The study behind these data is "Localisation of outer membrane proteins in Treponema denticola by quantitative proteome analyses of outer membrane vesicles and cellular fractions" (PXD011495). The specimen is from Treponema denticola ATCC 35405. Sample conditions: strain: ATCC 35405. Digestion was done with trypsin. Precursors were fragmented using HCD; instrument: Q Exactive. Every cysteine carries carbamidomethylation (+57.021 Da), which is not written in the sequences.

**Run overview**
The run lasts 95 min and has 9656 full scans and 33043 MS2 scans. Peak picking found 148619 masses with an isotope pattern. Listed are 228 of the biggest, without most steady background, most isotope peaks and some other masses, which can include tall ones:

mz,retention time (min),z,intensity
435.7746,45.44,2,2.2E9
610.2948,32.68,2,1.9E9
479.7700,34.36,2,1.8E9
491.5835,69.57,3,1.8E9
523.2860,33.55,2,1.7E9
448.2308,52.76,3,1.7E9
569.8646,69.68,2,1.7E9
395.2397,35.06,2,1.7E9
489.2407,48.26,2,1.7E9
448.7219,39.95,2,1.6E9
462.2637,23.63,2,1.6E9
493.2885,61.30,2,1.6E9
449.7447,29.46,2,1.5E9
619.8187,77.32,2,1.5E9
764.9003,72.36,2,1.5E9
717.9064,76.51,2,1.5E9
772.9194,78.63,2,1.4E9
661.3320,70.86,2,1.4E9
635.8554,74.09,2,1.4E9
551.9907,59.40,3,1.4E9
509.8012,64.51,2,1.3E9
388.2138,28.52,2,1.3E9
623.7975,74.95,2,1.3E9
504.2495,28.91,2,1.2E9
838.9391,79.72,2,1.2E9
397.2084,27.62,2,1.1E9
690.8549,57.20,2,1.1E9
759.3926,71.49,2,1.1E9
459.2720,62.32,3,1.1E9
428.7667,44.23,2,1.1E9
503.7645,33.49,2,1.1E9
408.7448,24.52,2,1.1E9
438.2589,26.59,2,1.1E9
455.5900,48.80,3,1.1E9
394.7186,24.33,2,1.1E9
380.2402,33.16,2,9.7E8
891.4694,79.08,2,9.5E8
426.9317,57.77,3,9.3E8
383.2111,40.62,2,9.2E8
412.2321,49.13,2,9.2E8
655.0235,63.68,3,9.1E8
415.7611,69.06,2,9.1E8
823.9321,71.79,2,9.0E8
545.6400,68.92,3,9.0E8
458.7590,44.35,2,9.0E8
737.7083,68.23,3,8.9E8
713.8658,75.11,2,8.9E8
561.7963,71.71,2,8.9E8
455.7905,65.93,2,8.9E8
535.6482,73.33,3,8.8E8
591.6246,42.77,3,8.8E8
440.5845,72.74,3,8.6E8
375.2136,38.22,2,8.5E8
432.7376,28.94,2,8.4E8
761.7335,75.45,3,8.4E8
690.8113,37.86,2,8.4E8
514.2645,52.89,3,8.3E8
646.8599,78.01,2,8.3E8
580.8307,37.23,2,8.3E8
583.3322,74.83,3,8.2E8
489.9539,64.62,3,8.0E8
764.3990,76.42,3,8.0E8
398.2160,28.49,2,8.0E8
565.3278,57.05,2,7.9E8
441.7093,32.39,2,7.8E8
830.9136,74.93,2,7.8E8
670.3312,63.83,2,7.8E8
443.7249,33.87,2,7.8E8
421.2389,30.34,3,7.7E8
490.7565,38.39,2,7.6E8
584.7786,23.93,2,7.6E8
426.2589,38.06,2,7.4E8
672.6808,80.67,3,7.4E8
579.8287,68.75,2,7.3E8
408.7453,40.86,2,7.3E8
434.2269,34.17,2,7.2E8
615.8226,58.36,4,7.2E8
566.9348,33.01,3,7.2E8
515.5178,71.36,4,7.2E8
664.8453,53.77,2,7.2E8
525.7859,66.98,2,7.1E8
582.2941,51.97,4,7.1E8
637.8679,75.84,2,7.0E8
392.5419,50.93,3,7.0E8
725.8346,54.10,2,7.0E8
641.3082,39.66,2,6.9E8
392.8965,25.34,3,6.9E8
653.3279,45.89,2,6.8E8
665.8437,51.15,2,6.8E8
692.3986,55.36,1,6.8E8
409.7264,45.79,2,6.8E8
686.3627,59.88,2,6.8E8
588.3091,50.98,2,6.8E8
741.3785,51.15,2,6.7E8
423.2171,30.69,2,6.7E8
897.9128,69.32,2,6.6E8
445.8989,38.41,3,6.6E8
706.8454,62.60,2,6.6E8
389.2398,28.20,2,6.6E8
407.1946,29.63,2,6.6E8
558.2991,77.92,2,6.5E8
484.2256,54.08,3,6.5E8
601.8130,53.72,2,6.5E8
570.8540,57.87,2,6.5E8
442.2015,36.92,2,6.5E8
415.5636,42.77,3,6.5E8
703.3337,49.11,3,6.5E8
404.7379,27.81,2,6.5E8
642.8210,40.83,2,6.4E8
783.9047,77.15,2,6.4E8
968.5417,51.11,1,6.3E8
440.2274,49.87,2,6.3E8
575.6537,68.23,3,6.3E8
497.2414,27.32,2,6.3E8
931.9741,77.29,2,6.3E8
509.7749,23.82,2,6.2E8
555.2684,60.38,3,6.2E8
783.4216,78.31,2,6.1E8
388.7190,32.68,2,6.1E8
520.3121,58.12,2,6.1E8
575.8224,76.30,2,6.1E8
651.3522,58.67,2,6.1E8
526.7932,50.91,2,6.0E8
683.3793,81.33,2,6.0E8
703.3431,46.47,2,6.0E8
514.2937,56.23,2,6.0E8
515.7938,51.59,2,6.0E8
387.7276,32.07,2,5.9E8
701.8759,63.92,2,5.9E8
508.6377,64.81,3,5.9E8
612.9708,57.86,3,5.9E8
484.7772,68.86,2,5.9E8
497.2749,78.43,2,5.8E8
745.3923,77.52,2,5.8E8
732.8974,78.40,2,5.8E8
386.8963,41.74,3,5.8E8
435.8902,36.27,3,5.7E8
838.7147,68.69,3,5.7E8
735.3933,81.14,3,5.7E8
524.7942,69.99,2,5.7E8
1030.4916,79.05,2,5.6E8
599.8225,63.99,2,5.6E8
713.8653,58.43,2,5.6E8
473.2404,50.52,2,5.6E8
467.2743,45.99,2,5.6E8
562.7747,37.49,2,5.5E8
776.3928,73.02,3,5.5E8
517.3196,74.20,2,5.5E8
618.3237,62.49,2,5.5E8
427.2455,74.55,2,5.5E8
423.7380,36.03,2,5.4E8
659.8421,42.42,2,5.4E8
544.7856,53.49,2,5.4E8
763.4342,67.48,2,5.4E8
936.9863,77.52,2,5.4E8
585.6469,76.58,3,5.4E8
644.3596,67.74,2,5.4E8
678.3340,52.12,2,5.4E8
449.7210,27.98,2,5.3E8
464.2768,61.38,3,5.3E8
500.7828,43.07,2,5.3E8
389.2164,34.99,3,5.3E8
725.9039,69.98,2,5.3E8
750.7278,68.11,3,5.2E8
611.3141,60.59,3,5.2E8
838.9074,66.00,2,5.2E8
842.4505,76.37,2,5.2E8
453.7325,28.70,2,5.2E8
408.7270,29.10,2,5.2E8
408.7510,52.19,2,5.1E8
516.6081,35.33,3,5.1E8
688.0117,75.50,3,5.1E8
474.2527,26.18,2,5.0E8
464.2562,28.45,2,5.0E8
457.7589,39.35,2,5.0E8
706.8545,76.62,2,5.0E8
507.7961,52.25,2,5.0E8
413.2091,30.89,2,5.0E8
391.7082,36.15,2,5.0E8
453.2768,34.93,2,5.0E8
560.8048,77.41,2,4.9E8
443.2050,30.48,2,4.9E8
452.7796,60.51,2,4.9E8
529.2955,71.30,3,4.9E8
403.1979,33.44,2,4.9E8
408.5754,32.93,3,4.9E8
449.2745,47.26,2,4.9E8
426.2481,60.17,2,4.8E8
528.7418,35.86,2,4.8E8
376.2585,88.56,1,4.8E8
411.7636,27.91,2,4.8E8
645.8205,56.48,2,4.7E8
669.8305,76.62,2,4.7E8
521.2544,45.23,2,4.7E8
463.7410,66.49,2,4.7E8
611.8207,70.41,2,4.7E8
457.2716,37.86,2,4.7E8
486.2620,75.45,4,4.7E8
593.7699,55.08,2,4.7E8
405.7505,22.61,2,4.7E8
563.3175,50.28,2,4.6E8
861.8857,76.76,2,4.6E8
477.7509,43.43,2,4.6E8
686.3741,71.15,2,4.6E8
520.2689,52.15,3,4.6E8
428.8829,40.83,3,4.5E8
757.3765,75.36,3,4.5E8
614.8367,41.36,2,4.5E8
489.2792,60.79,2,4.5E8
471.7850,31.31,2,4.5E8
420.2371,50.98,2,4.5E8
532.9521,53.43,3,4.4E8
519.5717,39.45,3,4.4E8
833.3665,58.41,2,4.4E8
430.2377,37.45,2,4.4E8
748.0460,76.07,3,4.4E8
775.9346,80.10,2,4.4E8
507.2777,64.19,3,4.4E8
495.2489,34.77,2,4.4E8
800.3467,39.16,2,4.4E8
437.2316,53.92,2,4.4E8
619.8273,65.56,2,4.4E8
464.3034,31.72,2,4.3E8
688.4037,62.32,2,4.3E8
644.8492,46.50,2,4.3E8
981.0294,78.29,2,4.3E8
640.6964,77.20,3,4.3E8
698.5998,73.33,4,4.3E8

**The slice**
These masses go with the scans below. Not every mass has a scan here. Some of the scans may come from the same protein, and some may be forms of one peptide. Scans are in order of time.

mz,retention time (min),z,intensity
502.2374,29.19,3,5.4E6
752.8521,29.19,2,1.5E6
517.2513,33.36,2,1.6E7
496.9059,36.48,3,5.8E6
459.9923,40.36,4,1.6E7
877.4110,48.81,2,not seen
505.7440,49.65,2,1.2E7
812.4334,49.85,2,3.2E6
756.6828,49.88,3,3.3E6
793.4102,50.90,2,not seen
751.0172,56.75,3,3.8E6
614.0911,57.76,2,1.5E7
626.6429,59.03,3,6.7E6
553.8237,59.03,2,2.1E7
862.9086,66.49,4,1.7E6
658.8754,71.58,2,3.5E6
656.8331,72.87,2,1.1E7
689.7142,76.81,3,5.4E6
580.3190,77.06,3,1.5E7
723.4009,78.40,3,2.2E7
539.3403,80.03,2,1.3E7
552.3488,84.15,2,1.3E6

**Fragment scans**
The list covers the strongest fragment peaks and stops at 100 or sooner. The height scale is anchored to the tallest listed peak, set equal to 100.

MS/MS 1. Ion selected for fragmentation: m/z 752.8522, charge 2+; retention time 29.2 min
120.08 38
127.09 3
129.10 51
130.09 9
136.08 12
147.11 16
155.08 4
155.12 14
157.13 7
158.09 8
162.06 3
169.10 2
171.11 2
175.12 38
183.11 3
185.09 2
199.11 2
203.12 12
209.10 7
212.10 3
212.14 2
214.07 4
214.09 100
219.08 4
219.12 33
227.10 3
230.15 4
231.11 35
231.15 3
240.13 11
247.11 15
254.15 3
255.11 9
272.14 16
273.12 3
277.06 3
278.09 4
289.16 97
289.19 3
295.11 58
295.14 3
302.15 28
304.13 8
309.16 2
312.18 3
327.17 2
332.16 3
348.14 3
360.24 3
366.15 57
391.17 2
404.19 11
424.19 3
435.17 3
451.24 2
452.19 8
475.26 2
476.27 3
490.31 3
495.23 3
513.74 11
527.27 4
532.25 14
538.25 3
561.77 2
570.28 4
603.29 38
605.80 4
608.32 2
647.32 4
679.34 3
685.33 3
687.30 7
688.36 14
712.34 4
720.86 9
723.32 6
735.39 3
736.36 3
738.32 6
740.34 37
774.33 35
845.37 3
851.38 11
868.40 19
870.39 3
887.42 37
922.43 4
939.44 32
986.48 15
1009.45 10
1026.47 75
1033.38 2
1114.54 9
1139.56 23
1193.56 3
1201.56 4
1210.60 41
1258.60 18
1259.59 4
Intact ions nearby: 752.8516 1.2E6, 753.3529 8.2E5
Call: FM[+15.9949]ALSAQHAQDNR (firm, 99%)
Ions assigned:
120.08,immonium F
158.09,y1-NH3
175.12,y1
209.10,internal HA
219.08,internal M[+15.9949]A
231.11,b2-CH4SO
272.14,y2-NH3
289.16,y2
295.11,b2
302.15,b3-CH4SO
332.16,internal M[+15.9949]AL
348.14,b3-H2O
366.15,b3
404.19,y3
424.19,internal SAQH
452.19,internal HAQD
513.74,y9 2+
532.25,y4
561.77,y10-NH3 2+
570.28,y10 2+
603.29,y5
605.80,y11 2+
720.86,prec-CH4SO 2+
723.32,y6-NH3
740.34,y6
851.38,y7-NH3
868.40,y7
939.44,y8
1009.45,y9-NH3
1026.47,y9
1139.56,y10
1193.56,y11-NH3
1210.60,y11

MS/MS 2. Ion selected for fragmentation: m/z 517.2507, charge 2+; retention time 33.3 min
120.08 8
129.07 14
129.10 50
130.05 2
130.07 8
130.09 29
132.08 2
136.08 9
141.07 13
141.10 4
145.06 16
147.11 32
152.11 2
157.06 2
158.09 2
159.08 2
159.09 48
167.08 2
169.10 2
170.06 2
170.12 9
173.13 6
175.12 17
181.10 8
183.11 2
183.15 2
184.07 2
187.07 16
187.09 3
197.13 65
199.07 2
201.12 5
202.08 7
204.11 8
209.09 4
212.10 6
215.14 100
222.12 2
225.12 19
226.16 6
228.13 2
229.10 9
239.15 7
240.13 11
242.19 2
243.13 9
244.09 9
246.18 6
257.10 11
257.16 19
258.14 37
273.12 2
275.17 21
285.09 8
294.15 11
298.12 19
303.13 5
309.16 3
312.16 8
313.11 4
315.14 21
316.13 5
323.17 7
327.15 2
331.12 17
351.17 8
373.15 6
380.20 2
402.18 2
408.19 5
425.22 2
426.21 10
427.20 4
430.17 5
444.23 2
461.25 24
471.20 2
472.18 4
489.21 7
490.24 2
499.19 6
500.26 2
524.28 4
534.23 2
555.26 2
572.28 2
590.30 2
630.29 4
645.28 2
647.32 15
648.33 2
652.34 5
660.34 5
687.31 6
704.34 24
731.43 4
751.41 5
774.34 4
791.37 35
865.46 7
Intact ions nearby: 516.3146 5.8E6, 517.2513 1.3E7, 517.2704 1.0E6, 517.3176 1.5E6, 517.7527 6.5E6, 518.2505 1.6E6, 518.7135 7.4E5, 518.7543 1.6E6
Call: ELSGGEWQK (firm, 99%)
Ions assigned:
129.10,y1-H2O
130.09,y1-NH3
145.06,internal SG
147.11,y1
159.08,internal GE-CO
159.09,immonium W
173.13,internal LS-CO
183.11,internal LS-H2O
184.07,internal SGG-H2O
187.07,internal GE
201.12,internal LS
202.08,internal SGG
215.14,a2
225.12,b2-H2O
243.13,b2
244.09,internal GGE
257.16,y2-H2O
258.14,y2-NH3
275.17,y2
298.12,internal EW-H2O
312.16,b3-H2O
315.14,internal WQ
316.13,internal EW
331.12,internal SGGE
373.15,internal GEW
430.17,internal GGEW
444.23,y3-NH3
461.25,y3
572.28,y4-H2O
590.30,y4
630.29,y5-NH3
647.32,y5
687.31,y6-NH3
704.34,y6
774.34,y7-NH3
791.37,y7

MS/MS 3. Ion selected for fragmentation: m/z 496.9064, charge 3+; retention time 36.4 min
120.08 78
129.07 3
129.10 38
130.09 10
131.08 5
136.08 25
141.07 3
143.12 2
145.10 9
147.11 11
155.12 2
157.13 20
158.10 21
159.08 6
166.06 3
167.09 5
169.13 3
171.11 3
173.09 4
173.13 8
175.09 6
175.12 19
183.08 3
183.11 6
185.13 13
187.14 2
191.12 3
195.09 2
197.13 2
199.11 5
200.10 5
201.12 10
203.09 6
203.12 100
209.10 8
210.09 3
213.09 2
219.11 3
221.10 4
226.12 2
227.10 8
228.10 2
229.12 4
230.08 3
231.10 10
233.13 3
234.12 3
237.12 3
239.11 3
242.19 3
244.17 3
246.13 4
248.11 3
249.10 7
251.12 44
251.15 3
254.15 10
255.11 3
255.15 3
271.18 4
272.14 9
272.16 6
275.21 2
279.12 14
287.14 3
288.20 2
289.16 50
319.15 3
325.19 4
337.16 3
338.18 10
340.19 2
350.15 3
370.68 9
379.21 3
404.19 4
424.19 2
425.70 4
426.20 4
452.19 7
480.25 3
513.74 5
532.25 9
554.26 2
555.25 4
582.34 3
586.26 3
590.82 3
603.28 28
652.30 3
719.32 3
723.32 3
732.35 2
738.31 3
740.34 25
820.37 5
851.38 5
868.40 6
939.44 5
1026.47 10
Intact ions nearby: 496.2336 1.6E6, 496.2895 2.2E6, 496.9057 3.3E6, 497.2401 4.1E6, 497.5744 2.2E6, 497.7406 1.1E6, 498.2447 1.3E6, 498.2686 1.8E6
Against scan 1, the neutral mass is about 15.99 Da lighter. The peaks in common include scan 1's y3, y4, y5, y6, y7, y8, y9 and y9 2+. Shifted by that mass: that scan's b2 to 279.12, b3 to 350.15.
Call: FMALSAQHAQDNR (firm, 99%)
Ions assigned:
120.08,immonium F
175.12,y1
251.12,a2
254.15,internal ALS-H2O
272.14,y2-NH3
272.16,internal ALS
279.12,b2
287.14,internal SAQ
289.16,y2
350.15,b3
370.68,y6 2+
404.19,y3
424.19,internal SAQH
425.70,y7-H2O 2+
426.20,y7-NH3 2+
452.19,internal HAQD
513.74,y9 2+
532.25,y4
586.26,y5-NH3
603.28,y5
723.32,y6-NH3
740.34,y6
851.38,y7-NH3
868.40,y7
939.44,y8
1026.47,y9

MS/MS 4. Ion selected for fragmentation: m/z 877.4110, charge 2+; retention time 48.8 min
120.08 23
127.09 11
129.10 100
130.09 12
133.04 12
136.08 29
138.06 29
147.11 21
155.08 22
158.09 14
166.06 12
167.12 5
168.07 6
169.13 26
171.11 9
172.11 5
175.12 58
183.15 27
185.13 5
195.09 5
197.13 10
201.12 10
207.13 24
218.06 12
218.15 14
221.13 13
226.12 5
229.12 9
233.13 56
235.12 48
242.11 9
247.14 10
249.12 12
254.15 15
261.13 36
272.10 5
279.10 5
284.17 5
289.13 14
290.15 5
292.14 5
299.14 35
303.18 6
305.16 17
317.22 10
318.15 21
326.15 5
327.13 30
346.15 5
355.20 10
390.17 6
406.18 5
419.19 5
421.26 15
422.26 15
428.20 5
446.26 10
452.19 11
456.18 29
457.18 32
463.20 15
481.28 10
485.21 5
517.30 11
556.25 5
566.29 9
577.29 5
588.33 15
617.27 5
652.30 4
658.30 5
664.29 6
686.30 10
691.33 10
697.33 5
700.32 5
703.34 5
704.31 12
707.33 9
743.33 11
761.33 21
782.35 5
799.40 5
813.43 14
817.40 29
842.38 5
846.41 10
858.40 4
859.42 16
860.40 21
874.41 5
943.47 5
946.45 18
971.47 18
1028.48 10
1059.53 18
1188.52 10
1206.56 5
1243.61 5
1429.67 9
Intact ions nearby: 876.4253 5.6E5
Call: M[+15.9949]LGETM[+15.9949]LEGGDAAEVAK (good, 90%)
Ions assigned:
129.10,y1-H2O
130.09,y1-NH3
147.11,y1
197.13,b2-CH4SO
201.12,y2-NH3
218.15,y2
233.13,a2
254.15,b3-CH4SO
261.13,b2
290.15,a3
317.22,y3
318.15,b3
446.26,y4
517.30,y5
588.33,y6
799.40,y9-H2O
817.40,y9
946.45,y10
1059.53,y11
1206.56,y12
1243.61,y13-CH4SO
1429.67,y15-CH4SO

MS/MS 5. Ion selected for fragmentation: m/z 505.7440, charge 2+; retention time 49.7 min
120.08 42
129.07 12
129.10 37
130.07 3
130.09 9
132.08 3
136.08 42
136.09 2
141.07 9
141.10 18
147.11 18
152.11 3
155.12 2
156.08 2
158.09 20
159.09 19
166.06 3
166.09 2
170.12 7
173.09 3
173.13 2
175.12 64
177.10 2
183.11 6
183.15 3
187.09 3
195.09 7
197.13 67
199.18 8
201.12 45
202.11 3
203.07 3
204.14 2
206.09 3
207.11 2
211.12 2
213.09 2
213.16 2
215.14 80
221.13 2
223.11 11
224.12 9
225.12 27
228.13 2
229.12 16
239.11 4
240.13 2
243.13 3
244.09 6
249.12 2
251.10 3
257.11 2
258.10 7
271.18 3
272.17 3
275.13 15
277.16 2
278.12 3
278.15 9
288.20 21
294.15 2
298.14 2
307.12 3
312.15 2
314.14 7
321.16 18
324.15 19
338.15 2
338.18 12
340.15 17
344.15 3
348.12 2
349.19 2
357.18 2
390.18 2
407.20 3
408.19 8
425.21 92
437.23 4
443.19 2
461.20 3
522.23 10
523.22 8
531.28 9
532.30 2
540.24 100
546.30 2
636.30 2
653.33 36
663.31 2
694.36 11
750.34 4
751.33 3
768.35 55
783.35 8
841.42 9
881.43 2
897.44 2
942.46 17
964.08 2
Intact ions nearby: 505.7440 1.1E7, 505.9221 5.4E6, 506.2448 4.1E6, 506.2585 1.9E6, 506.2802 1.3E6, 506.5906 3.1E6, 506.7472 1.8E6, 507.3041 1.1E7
Call: ELDIDSYR (firm, 99%)
Ions assigned:
136.08,immonium Y
158.09,y1-NH3
175.12,y1
201.12,internal LD-CO
203.07,internal DS
215.14,a2
223.11,internal SY-CO
225.12,b2-H2O
229.12,internal LD
243.13,b2
251.10,internal SY
321.16,y2-NH3
338.18,y2
340.15,b3-H2O
344.15,internal DID
407.20,y3-H2O
408.19,y3-NH3
425.21,y3
522.23,y4-H2O
523.22,y4-NH3
540.24,y4
636.30,y5-NH3
653.33,y5
750.34,y6-H2O
751.33,y6-NH3
768.35,y6
881.43,y7

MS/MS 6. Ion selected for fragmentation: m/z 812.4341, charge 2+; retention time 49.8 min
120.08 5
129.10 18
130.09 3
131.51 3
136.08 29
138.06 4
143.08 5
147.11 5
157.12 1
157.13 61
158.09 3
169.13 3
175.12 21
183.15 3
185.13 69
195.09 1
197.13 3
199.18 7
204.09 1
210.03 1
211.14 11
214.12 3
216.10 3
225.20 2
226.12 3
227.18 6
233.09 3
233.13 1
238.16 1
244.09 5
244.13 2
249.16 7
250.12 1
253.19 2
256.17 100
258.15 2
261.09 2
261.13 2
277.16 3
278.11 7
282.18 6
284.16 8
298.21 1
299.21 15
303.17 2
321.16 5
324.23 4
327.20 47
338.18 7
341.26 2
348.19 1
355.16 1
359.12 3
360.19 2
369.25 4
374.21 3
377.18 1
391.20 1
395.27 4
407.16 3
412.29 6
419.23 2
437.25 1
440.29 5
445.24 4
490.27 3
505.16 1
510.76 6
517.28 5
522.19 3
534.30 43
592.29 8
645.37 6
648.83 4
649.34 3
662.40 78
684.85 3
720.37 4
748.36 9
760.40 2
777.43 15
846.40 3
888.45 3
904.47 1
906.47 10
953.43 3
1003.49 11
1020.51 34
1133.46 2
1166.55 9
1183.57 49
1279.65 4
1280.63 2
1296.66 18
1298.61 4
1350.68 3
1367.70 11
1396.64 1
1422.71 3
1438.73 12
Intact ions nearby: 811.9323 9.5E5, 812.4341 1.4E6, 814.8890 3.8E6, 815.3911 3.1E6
Call: AIAALYNEDKPVYR as its M+1 isotope (firm, 99%)
Ions assigned:
136.08,immonium Y
143.08,internal AA
157.13,a2
158.09,y1-NH3
169.13,internal PV-CO
175.12,y1
185.13,b2
197.13,internal PV
216.10,internal NE-CO
238.16,b3-H2O
244.09,internal NE
244.13,internal DK
249.16,internal LY-CO
250.12,internal YN-CO
256.17,b3
277.16,internal LY
278.11,internal YN
299.21,a4
321.16,y2-NH3
327.20,b4
338.18,y2
348.19,internal ALY
359.12,internal NED
360.19,internal PVY
369.25,internal IAAL
391.20,internal LYN
407.16,internal YNE
412.29,a5
419.23,internal AALY
437.25,y3
440.29,b5
510.76,y8 2+
517.28,y4-NH3
522.19,internal YNED
534.30,y4
592.29,y9 2+
645.37,y5-NH3
648.83,y10 2+
662.40,y5
760.40,y6-NH3
777.43,y6
888.45,y7-H2O
906.47,y7
1003.49,y8-NH3
1020.51,y8
1166.55,y9-NH3
1183.57,y9
1296.66,y10
1350.68,y11-NH3
1367.70,y11
1438.73,y12

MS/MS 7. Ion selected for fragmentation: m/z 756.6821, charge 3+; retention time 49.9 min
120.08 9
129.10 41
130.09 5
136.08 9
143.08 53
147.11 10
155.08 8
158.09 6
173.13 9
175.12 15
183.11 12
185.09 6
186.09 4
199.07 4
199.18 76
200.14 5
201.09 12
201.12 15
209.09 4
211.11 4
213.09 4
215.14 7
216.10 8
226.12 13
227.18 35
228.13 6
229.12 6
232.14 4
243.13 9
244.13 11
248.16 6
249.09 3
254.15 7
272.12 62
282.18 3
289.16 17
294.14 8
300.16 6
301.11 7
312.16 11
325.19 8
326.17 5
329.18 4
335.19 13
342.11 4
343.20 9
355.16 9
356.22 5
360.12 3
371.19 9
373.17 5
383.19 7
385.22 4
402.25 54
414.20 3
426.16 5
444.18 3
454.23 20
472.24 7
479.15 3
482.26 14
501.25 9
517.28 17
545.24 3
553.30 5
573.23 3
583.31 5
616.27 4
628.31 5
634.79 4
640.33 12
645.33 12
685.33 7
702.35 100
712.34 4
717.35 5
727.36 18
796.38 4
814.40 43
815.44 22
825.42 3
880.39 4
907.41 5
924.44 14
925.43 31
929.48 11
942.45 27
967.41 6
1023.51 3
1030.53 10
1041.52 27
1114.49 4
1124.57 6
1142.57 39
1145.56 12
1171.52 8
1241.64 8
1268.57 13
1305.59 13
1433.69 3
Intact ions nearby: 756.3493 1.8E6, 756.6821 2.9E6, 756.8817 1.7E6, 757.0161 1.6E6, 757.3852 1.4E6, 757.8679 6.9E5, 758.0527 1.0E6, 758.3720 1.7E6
Call: ILETM[+15.9949]DDKCDTNIGQDLGGR as its M+1 isotope (firm, 99%)
Ions assigned:
158.09,y1-NH3
175.12,y1
199.18,a2
227.18,b2
228.13,internal LGG
232.14,y2
289.16,y3
301.11,internal GQD
329.18,internal TNI
356.22,b3
385.22,y4-NH3
402.25,y4
414.20,internal IGQD
479.15,internal TM[+15.9949]DD
517.28,y5
628.31,y6-NH3
645.33,y6
685.33,y7-NH3
702.35,y7
717.35,y13 2+
815.44,y8
929.48,y9
1030.53,y10
1145.56,y11
1305.59,y12
1433.69,y13

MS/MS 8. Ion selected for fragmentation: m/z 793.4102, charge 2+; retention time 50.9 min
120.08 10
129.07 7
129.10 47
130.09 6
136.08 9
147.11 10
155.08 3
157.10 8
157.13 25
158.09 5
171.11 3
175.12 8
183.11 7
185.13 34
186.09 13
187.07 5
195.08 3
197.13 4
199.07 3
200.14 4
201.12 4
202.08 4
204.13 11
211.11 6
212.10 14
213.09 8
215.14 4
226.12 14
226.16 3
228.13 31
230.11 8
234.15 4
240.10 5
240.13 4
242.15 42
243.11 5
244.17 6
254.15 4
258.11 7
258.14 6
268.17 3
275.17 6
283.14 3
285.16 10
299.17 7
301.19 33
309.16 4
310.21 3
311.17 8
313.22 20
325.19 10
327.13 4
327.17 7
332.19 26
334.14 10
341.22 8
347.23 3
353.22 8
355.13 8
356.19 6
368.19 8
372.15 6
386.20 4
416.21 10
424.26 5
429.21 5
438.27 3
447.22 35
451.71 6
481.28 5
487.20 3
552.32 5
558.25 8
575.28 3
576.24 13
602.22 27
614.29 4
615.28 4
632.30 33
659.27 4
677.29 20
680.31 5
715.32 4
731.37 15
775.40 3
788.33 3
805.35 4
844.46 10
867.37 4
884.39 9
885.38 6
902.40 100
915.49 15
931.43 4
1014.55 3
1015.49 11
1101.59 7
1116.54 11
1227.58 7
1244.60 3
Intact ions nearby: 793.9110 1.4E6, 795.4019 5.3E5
Call: INAGESVALVGQN[+0.9840]GAGK (firm, 99%)
Ions assigned:
129.10,y1-H2O
130.09,y1-NH3
147.11,y1
186.09,internal GAG
200.14,a2
204.13,y2
211.11,b2-NH3
228.13,b2
240.10,internal AGE-H2O
258.11,internal AGE
258.14,y3-NH3
275.17,y3
285.16,internal VGQ
299.17,b3
332.19,y4
341.22,internal ALVG
356.19,b4
372.15,internal NAGE
447.22,y5
558.25,y6-NH3
575.28,y6
615.28,y7-NH3
632.30,y7
731.37,y8
844.46,y9
915.49,y10
1014.55,y11
1101.59,y12

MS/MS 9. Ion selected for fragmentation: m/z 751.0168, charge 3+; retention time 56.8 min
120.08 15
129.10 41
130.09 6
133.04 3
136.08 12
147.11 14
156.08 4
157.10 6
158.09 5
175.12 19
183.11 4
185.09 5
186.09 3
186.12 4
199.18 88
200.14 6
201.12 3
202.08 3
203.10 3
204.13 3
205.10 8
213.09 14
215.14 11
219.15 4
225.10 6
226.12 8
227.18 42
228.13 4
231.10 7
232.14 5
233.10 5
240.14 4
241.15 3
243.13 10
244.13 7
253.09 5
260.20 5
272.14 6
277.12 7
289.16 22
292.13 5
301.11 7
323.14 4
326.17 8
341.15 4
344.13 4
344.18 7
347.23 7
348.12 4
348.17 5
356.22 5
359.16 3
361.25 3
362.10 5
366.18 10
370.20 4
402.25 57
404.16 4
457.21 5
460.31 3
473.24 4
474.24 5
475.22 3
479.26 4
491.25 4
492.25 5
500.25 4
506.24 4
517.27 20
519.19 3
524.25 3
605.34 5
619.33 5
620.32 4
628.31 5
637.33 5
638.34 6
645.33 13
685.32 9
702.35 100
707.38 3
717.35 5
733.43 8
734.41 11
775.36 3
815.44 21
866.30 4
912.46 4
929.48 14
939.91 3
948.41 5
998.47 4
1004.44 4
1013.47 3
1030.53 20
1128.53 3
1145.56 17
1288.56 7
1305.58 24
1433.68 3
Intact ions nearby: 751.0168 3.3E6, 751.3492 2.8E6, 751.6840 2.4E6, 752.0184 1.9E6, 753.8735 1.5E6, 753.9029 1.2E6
Call: ILETMDDKCDTNIGQDLGGR (firm, 99%)
Ions assigned:
133.04,immonium C(cam)
158.09,y1-NH3
175.12,y1
186.09,internal GQ
199.18,a2
200.14,internal NI-CO
203.10,internal ET-CO
205.10,internal TM-CO
213.09,internal ET-H2O
215.14,internal LE-CO
227.18,b2
228.13,internal NI
231.10,internal ET
232.14,y2
233.10,internal TM
243.13,internal LE
244.13,internal DK
272.14,y3-NH3
289.16,y3
301.11,internal GQD
326.17,internal LET-H2O
344.18,internal LET
348.12,internal TMD
356.22,b3
359.16,internal DDK
402.25,y4
404.16,internal DKC
475.22,internal LETM
517.27,y5
519.19,internal DDKC
628.31,y6-NH3
645.33,y6
685.32,b6-H2O
702.35,y7
815.44,y8
912.46,y9-NH3
929.48,y9
939.91,y17-NH3 2+
948.41,y17 2+
1030.53,y10
1128.53,y11-NH3
1145.56,y11
1288.56,y12-NH3
1305.58,y12
1433.68,y13

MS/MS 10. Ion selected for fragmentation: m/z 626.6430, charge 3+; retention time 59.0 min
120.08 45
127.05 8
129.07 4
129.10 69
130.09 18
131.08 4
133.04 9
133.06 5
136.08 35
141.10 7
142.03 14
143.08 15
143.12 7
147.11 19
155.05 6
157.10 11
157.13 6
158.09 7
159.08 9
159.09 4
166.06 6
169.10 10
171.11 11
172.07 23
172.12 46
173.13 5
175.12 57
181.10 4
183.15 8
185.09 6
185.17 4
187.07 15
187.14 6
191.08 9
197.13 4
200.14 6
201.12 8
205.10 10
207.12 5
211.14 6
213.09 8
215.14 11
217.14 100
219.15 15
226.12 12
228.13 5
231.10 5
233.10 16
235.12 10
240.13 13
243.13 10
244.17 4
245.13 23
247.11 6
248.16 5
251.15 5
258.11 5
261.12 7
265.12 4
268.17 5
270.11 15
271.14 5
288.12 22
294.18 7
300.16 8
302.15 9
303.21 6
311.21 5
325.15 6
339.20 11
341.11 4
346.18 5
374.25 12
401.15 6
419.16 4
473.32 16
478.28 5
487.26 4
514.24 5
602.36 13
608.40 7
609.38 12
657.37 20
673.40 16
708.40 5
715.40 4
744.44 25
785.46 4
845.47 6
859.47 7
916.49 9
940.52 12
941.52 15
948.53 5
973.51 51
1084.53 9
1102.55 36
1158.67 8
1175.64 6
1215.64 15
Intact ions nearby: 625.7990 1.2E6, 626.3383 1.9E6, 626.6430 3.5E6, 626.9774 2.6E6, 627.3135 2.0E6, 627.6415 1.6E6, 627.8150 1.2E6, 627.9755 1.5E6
Call: MLGETMLEGGDAAEVAKR (firm, 99%)
Ions assigned:
158.09,y1-NH3
175.12,y1
217.14,a2
245.13,b2
258.11,internal DAA
270.11,internal GET-H2O
288.12,internal GET
300.16,internal LGE
302.15,b3
303.21,y2
346.18,internal TML
374.25,y3
419.16,internal GETM
473.32,y4
487.26,y10 2+
514.24,b5-H2O
602.36,y5
673.40,y6
744.44,y7
859.47,y8
916.49,y9
973.51,y10
1102.55,y11
1215.64,y12

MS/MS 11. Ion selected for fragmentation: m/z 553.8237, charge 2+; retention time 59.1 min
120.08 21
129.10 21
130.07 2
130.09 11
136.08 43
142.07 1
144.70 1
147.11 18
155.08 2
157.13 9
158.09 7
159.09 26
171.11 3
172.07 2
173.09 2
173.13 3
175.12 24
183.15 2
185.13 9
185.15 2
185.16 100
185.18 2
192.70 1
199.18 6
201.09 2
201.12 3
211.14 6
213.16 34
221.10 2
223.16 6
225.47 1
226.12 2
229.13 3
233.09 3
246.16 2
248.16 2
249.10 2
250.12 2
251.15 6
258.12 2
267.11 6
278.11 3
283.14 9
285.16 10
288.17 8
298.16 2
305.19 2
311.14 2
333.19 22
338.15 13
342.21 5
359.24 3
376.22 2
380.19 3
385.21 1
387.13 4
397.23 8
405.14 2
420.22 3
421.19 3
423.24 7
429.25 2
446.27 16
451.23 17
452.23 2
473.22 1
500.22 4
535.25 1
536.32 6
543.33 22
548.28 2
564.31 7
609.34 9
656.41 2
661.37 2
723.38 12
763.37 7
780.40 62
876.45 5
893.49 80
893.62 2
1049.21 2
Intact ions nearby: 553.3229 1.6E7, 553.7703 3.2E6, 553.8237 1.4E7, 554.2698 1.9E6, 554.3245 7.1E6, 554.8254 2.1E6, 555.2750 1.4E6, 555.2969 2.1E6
Call: VILGNYSLAR as its M+1 isotope (firm, 99%)
Ions assigned:
136.08,immonium Y
157.13,internal LA-CO
158.09,y1-NH3
171.11,internal LG
172.07,internal GN
173.13,internal SL-CO
175.12,y1
185.13,internal LA
185.16,a2
201.12,internal SL
213.16,b2
229.13,y2-NH3
246.16,y2
250.12,internal NY-CO
278.11,internal NY
285.16,internal LGN
342.21,y3-NH3
359.24,y3
429.25,y4-NH3
446.27,y4
609.34,y5
723.38,y6
763.37,y7-NH3
780.40,y7
876.45,y8-NH3
893.49,y8

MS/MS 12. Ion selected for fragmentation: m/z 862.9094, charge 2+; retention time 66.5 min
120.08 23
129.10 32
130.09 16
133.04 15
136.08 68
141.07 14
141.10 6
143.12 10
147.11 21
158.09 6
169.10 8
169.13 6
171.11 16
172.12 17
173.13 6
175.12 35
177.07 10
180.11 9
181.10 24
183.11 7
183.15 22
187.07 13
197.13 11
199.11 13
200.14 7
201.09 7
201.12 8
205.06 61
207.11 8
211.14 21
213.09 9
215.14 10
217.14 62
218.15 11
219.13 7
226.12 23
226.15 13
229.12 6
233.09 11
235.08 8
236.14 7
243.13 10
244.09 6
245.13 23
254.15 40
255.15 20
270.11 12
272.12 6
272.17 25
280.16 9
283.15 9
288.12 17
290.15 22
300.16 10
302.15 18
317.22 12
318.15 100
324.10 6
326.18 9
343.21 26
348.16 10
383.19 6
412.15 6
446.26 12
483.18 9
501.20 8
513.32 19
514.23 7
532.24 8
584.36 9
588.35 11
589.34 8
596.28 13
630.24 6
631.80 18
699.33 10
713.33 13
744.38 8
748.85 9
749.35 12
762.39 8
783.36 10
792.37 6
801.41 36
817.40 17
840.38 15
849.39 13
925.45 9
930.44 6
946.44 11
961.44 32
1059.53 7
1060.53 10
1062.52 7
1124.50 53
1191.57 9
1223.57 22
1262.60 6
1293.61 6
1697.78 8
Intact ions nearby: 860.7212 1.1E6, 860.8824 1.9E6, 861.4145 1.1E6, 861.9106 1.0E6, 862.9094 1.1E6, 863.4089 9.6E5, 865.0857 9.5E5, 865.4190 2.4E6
Call: MLGETMLEGGDAAEVAK as its M+3 isotope (good, 90%)
Ions assigned:
129.10,y1-H2O
130.09,y1-NH3
147.11,y1
200.14,y2-H2O
201.12,y2-NH3
217.14,a2
218.15,y2
245.13,b2
302.15,b3
317.22,y3
446.26,y4
514.23,b5-H2O
532.24,b5
817.40,y9
946.44,y10
1059.53,y11
1060.53,y11 isotope

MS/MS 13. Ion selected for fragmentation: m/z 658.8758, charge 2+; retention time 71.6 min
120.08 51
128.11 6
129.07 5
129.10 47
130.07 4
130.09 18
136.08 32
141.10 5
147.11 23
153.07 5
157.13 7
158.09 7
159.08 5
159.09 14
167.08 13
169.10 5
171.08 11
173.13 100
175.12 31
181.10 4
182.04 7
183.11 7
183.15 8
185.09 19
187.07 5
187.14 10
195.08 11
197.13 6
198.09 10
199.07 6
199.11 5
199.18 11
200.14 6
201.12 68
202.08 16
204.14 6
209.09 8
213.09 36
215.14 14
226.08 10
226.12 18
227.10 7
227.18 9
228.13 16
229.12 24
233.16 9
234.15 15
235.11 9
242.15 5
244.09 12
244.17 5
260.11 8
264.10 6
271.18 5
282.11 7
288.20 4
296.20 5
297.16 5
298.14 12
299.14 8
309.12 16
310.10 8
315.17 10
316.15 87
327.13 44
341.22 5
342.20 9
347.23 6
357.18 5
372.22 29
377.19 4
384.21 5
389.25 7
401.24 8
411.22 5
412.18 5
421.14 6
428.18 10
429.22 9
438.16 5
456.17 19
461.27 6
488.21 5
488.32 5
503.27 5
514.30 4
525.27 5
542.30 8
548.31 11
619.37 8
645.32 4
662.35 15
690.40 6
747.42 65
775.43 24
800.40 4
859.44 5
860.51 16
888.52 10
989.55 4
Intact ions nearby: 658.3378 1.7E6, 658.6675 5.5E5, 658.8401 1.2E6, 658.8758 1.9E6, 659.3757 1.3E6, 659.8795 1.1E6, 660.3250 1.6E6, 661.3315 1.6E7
Call: SLDLILNSNISK (firm, 99%)
Ions assigned:
129.10,y1-H2O
130.09,y1-NH3
147.11,y1
173.13,a2
183.11,b2-H2O
201.12,b2
234.15,y2
297.16,internal LNS-H2O
298.14,b3-H2O
315.17,internal LNS
316.15,b3
341.22,internal ILN
342.20,internal LDL
347.23,y3
411.22,b4-H2O
461.27,y4
548.31,y5
645.32,y6-NH3
662.35,y6
775.43,y7
888.52,y8
Probable second peptide in the scan: NKPYPEAMAILENMPQK [z=3] - y3 372.22, b4 503.27, b7 800.40, y7 859.44

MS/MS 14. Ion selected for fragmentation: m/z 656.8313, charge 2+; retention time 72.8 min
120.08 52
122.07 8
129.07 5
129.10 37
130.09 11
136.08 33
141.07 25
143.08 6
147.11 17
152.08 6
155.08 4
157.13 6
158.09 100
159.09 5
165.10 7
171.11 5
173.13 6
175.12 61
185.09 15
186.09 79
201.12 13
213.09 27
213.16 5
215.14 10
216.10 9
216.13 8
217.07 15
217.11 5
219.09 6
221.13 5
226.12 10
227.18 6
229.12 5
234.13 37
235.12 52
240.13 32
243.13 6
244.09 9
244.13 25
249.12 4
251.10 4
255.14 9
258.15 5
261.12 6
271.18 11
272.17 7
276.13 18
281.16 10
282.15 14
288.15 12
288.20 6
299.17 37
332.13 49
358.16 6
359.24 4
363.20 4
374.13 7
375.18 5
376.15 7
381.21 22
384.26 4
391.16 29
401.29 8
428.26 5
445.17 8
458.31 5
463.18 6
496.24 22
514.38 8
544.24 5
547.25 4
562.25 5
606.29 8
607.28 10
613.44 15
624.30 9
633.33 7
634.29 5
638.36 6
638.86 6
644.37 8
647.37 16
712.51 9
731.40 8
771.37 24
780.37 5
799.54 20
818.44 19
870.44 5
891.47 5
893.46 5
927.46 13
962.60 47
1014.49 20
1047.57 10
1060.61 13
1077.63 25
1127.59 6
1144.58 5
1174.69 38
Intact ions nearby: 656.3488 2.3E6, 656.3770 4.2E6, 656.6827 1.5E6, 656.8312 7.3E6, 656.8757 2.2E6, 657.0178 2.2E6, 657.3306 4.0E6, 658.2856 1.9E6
Call: NAISGVFQDFSK (firm, 99%)
Ions assigned:
120.08,immonium F
129.10,y1-H2O
130.09,y1-NH3
147.11,y1
158.09,a2
159.09,a2 isotope
186.09,b2
216.13,y2-H2O
226.12,internal SGV-H2O
240.13,internal ISG-H2O
244.13,internal SGV
258.15,internal ISG
271.18,a3
281.16,b3-H2O
282.15,b3-NH3
299.17,b3
363.20,y3-H2O
381.21,y3
391.16,internal FQD
496.24,y4
606.29,y5-H2O
607.28,y5-NH3
624.30,y5
771.37,y6
870.44,y7
927.46,y8
1014.49,y9
1127.59,y10

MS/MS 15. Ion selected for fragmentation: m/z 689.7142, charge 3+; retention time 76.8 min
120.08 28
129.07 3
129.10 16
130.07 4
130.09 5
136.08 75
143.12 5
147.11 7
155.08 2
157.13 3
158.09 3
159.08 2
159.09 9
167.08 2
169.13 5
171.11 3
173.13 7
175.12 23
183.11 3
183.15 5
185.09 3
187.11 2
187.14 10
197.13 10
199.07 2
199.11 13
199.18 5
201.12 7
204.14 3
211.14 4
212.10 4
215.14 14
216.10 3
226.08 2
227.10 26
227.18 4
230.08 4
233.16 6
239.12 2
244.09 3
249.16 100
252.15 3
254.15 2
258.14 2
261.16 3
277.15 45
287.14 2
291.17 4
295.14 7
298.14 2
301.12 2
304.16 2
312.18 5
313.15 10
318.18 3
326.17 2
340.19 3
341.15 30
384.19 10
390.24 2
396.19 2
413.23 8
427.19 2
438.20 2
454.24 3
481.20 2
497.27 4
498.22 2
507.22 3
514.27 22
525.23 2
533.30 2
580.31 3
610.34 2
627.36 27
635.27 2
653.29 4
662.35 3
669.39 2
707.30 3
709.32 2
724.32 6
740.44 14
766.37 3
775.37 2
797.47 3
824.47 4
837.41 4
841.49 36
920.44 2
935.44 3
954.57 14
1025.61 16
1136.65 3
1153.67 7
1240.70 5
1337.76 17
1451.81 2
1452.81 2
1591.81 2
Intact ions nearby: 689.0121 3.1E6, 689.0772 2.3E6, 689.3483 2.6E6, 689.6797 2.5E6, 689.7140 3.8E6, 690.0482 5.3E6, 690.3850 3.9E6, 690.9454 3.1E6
Call: YILPENPSQAITIITTHR (firm, 99%)
Ions assigned:
136.08,immonium Y
158.09,y1-NH3
167.08,internal PS-H2O
175.12,y1
183.15,internal LP-CO
185.09,internal PS
187.14,internal IT-CO
197.13,internal IT-H2O
199.11,internal PE-CO
199.18,internal IL-CO
211.14,internal LP
212.10,internal NP
215.14,internal IT
216.10,internal SQ
226.08,internal EN-H2O
227.10,internal PE
227.18,internal IL
239.12,internal TH
244.09,internal EN
249.16,a2
277.15,b2
287.14,internal SQA
295.14,internal PSQ-H2O
312.18,y2
313.15,internal PSQ
340.19,internal LPE
341.15,internal PEN
384.19,internal PSQA
390.24,b3
413.23,y3
427.19,internal NPSQ
438.20,internal PENP
514.27,y4
525.23,internal PENPS
627.36,y5
653.29,internal PENPSQ
669.39,y12 2+
740.44,y6
824.47,y7-NH3
841.49,y7
954.57,y8
1025.61,y9
1136.65,y10-NH3
1153.67,y10
1240.70,y11
1337.76,y12

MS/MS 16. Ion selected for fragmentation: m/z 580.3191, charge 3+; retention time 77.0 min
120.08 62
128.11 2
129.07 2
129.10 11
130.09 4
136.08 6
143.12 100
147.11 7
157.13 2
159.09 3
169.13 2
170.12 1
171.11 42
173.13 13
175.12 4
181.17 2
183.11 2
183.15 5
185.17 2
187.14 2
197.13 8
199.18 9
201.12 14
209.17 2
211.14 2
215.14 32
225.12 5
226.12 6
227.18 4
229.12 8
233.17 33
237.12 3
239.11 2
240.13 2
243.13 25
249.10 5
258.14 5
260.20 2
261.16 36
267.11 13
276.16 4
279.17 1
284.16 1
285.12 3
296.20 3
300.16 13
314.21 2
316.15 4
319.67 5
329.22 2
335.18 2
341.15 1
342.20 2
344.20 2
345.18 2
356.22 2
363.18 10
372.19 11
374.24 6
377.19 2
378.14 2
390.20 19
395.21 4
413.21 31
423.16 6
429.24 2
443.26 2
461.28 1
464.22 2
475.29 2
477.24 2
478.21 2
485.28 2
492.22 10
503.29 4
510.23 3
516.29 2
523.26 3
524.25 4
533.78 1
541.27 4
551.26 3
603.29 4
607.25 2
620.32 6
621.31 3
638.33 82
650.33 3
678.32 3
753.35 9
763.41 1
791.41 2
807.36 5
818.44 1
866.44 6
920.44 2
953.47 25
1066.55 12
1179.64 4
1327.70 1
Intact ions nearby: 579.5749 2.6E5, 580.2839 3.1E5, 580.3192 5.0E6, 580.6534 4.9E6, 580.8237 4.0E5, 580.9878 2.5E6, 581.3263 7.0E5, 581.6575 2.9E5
Call: AVEIFLISLDPQHEK (firm, 99%)
Ions assigned:
120.08,immonium F
129.10,y1-H2O
130.09,y1-NH3
143.12,a2
147.11,y1
171.11,b2
173.13,internal IS-CO
183.11,internal IS-H2O
199.18,internal LI-CO
201.12,internal IS
215.14,internal EI-CO
225.12,internal EI-H2O
226.12,internal PQ
227.18,internal LI
229.12,internal VE
233.17,internal IF-CO
239.11,internal HE-CO
243.13,internal EI
249.10,internal HE-H2O
258.14,y2-H2O
261.16,internal IF
267.11,internal HE
276.16,y2
296.20,internal LIS-H2O
300.16,b3
314.21,internal LIS
316.15,internal SLD
319.67,y5 2+
341.15,internal DPQ
342.20,internal VEI
363.18,internal PQH
372.19,internal EIF-H2O
374.24,internal IFL
390.20,internal EIF
395.21,y3-H2O
413.21,y3
429.24,internal ISLD
461.28,internal FLIS
477.24,y8 2+
478.21,internal DPQH
492.22,internal PQHE
503.29,internal EIFL
523.26,y4-H2O
524.25,y4-NH3
533.78,y9 2+
541.27,y4
620.32,y5-H2O
638.33,y5
753.35,y6
866.44,y7
953.47,y8
1066.55,y9
1179.64,y10

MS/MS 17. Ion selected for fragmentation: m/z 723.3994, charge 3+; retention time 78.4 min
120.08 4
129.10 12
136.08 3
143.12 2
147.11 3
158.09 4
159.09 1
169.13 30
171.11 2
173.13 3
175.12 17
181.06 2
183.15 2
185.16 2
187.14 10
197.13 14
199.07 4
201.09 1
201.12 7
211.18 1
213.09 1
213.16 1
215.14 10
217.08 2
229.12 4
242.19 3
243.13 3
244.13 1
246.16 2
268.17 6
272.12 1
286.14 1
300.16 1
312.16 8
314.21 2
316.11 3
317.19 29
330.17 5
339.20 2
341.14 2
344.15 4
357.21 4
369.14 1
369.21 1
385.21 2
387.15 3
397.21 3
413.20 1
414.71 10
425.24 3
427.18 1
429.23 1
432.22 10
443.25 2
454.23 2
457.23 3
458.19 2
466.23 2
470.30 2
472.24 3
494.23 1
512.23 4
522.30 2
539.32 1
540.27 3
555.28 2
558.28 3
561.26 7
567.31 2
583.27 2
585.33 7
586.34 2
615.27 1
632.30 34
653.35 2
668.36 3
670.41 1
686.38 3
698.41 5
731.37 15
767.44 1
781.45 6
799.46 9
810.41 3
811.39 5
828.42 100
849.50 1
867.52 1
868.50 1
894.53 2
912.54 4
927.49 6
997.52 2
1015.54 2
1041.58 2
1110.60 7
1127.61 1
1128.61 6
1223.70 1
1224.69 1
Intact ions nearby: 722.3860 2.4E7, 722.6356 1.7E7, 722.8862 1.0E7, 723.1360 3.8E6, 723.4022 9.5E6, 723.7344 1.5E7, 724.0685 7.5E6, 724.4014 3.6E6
Call: LKDIDLTIESLVPVAEDAAR (firm, 99%)
Ions assigned:
143.12,internal VA-CO
158.09,y1-NH3
169.13,internal VP-CO
171.11,internal VA
173.13,internal SL-CO
175.12,y1
185.16,internal LV-CO
187.14,internal LT-CO
197.13,internal VP
199.07,internal ES-H2O
201.09,internal AE
201.12,internal SL
213.16,internal LV
215.14,internal LT
217.08,internal ES
242.19,b2
243.13,internal IE
244.13,internal KD
246.16,y2
268.17,internal PVA
300.16,y3-NH3
312.16,internal DLT-H2O
316.11,internal AED
317.19,y3
330.17,internal DLT
339.20,b3-H2O
344.15,internal DID
357.21,b3
387.15,internal AEDA
414.71,y8 2+
429.23,internal ESLV
432.22,y4
443.25,internal IDLT
470.30,b4
472.24,internal KDID
512.23,internal PVAED
561.26,y5
567.31,b5-H2O
583.27,internal PVAEDA
585.33,b5
615.27,y6-NH3
632.30,y6
670.41,a6
698.41,b6
731.37,y7
781.45,b7-H2O
799.46,b7
810.41,y8-H2O
811.39,y8-NH3
828.42,y8
894.53,b8-H2O
912.54,b8
927.49,y9
1041.58,b9
1110.60,b10-H2O
1127.61,y11
1128.61,b10
1223.70,b11-H2O

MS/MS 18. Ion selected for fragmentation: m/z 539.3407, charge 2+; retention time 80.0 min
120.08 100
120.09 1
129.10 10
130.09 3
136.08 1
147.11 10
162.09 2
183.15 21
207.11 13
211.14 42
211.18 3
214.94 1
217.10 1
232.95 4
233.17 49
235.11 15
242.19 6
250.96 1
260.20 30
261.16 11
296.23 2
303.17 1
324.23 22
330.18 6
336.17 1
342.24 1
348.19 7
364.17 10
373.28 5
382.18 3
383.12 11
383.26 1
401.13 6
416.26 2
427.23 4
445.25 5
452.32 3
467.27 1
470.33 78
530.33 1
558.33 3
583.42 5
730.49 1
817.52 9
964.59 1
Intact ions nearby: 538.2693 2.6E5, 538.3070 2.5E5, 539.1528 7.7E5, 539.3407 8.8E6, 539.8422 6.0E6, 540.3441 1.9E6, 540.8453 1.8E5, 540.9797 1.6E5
Call: IFSFIPLLK (firm, 99%)
Ions assigned:
120.08,immonium F
129.10,y1-H2O
130.09,y1-NH3
147.11,y1
183.15,internal IP-CO
207.11,internal FS-CO
211.14,internal IP
217.10,internal FS-H2O
233.17,a2
235.11,internal FS
242.19,y2-H2O
260.20,y2
261.16,b2
324.23,internal IPL
330.18,b3-H2O
348.19,b3
364.17,internal FSF-H2O
373.28,y3
382.18,internal FSF
445.25,internal SFIP
452.32,y4-H2O
470.33,y4
530.33,prec-H2O 2+
583.42,y5
730.49,y6
817.52,y7
964.59,y8

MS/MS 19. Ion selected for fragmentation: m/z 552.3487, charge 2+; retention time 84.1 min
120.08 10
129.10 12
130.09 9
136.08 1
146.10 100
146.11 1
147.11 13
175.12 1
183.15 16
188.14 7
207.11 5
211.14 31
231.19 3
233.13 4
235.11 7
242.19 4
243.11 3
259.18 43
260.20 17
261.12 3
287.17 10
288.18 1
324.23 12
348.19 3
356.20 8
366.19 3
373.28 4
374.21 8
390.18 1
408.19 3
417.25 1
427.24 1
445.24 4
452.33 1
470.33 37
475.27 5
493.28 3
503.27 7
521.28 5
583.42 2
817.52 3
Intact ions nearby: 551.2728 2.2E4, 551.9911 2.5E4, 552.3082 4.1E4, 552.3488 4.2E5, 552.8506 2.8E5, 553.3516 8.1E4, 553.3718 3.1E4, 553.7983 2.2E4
Against scan 18, the neutral mass is about 26.02 Da heavier. Recurring here: scan 18's y1, y2, y3, y4, y5 and y7. Moved by the same mass: that scan's b2 to 287.17, b3 to 374.21.
Call: [+26.0157]-IFSFIPLLK (good, 90%)
Ions assigned:
120.08,immonium F
129.10,y1-H2O
130.09,y1-NH3
147.11,y1
183.15,internal IP-CO
207.11,internal FS-CO
211.14,internal IP
235.11,internal FS
242.19,y2-H2O
259.18,a2
260.20,y2
287.17,b2
324.23,internal IPL
348.19,internal SFI
356.20,b3-H2O
373.28,y3
374.21,b3
445.24,internal SFIP
452.33,y4-H2O
470.33,y4
493.28,a4
503.27,b4-H2O
521.28,b4
583.42,y5
817.52,y7

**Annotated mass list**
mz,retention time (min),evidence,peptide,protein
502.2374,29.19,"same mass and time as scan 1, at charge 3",FM[+15.9949]ALSAQHAQDNR,"ABC transporter, ATP-binding protein, HlyB family (Q73RA6)"
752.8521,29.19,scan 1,FM[+15.9949]ALSAQHAQDNR,"ABC transporter, ATP-binding protein, HlyB family (Q73RA6)"
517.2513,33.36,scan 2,ELSGGEWQK,"ABC transporter, ATP-binding protein, HlyB family (Q73RA6)"
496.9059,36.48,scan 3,FMALSAQHAQDNR,"ABC transporter, ATP-binding protein, HlyB family (Q73RA6)"
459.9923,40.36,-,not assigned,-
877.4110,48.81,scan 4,M[+15.9949]LGETM[+15.9949]LEGGDAAEVAK,"Alcohol dehydrogenase, iron-containing (Q73RN4)"
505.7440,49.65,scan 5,ELDIDSYR,"ABC transporter, ATP-binding protein, HlyB family (Q73RA6)"
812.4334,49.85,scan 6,AIAALYNEDKPVYR as its M+1 isotope,"Alcohol dehydrogenase, iron-containing (Q73RN4)"
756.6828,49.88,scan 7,ILETM[+15.9949]DDKCDTNIGQDLGGR as its M+1 isotope,"ABC transporter, ATP-binding protein, HlyB family (Q73RA6)"
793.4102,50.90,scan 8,INAGESVALVGQN[+0.9840]GAGK,"ABC transporter, ATP-binding protein, HlyB family (Q73RA6)"
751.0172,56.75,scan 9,ILETMDDKCDTNIGQDLGGR,"ABC transporter, ATP-binding protein, HlyB family (Q73RA6)"
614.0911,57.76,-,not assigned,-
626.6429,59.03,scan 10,MLGETMLEGGDAAEVAKR,"Alcohol dehydrogenase, iron-containing (Q73RN4)"
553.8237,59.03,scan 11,VILGNYSLAR as its M+1 isotope,"Alcohol dehydrogenase, iron-containing (Q73RN4)"
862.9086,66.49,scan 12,MLGETMLEGGDAAEVAK as its M+3 isotope,"Alcohol dehydrogenase, iron-containing (Q73RN4)"
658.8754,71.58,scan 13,SLDLILNSNISK,"ABC transporter, ATP-binding protein, HlyB family (Q73RA6)"
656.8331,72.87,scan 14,NAISGVFQDFSK,"ABC transporter, ATP-binding protein, HlyB family (Q73RA6)"
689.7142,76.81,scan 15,YILPENPSQAITIITTHR,"ABC transporter, ATP-binding protein, HlyB family (Q73RA6)"
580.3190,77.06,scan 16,AVEIFLISLDPQHEK,"Alcohol dehydrogenase, iron-containing (Q73RN4)"
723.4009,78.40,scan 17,LKDIDLTIESLVPVAEDAAR,"Alcohol dehydrogenase, iron-containing (Q73RN4)"
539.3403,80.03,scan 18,IFSFIPLLK,"ABC transporter, ATP-binding protein, HlyB family (Q73RA6)"
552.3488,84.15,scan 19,[+26.0157]-IFSFIPLLK,"ABC transporter, ATP-binding protein, HlyB family (Q73RA6)"

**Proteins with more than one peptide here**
- Scans 1, 2, 3, 5, 7, 8, 9, 13, 14, 15, 18 and 19: 9 peptides of ABC transporter, ATP-binding protein, HlyB family (TDE_0185, Q73RA6). These scans cover residues 43-54, 204-225, 365-381, 408-427, 459-487 and 522-539 of its 585 residues.
- Scans 4, 6, 10, 11, 12, 16 and 17: 6 peptides of Alcohol dehydrogenase, iron-containing (TDE_0051, Q73RN4). These scans cover residues 12-21, 105-118, 218-232, 305-322 and 340-359 of its 383 residues.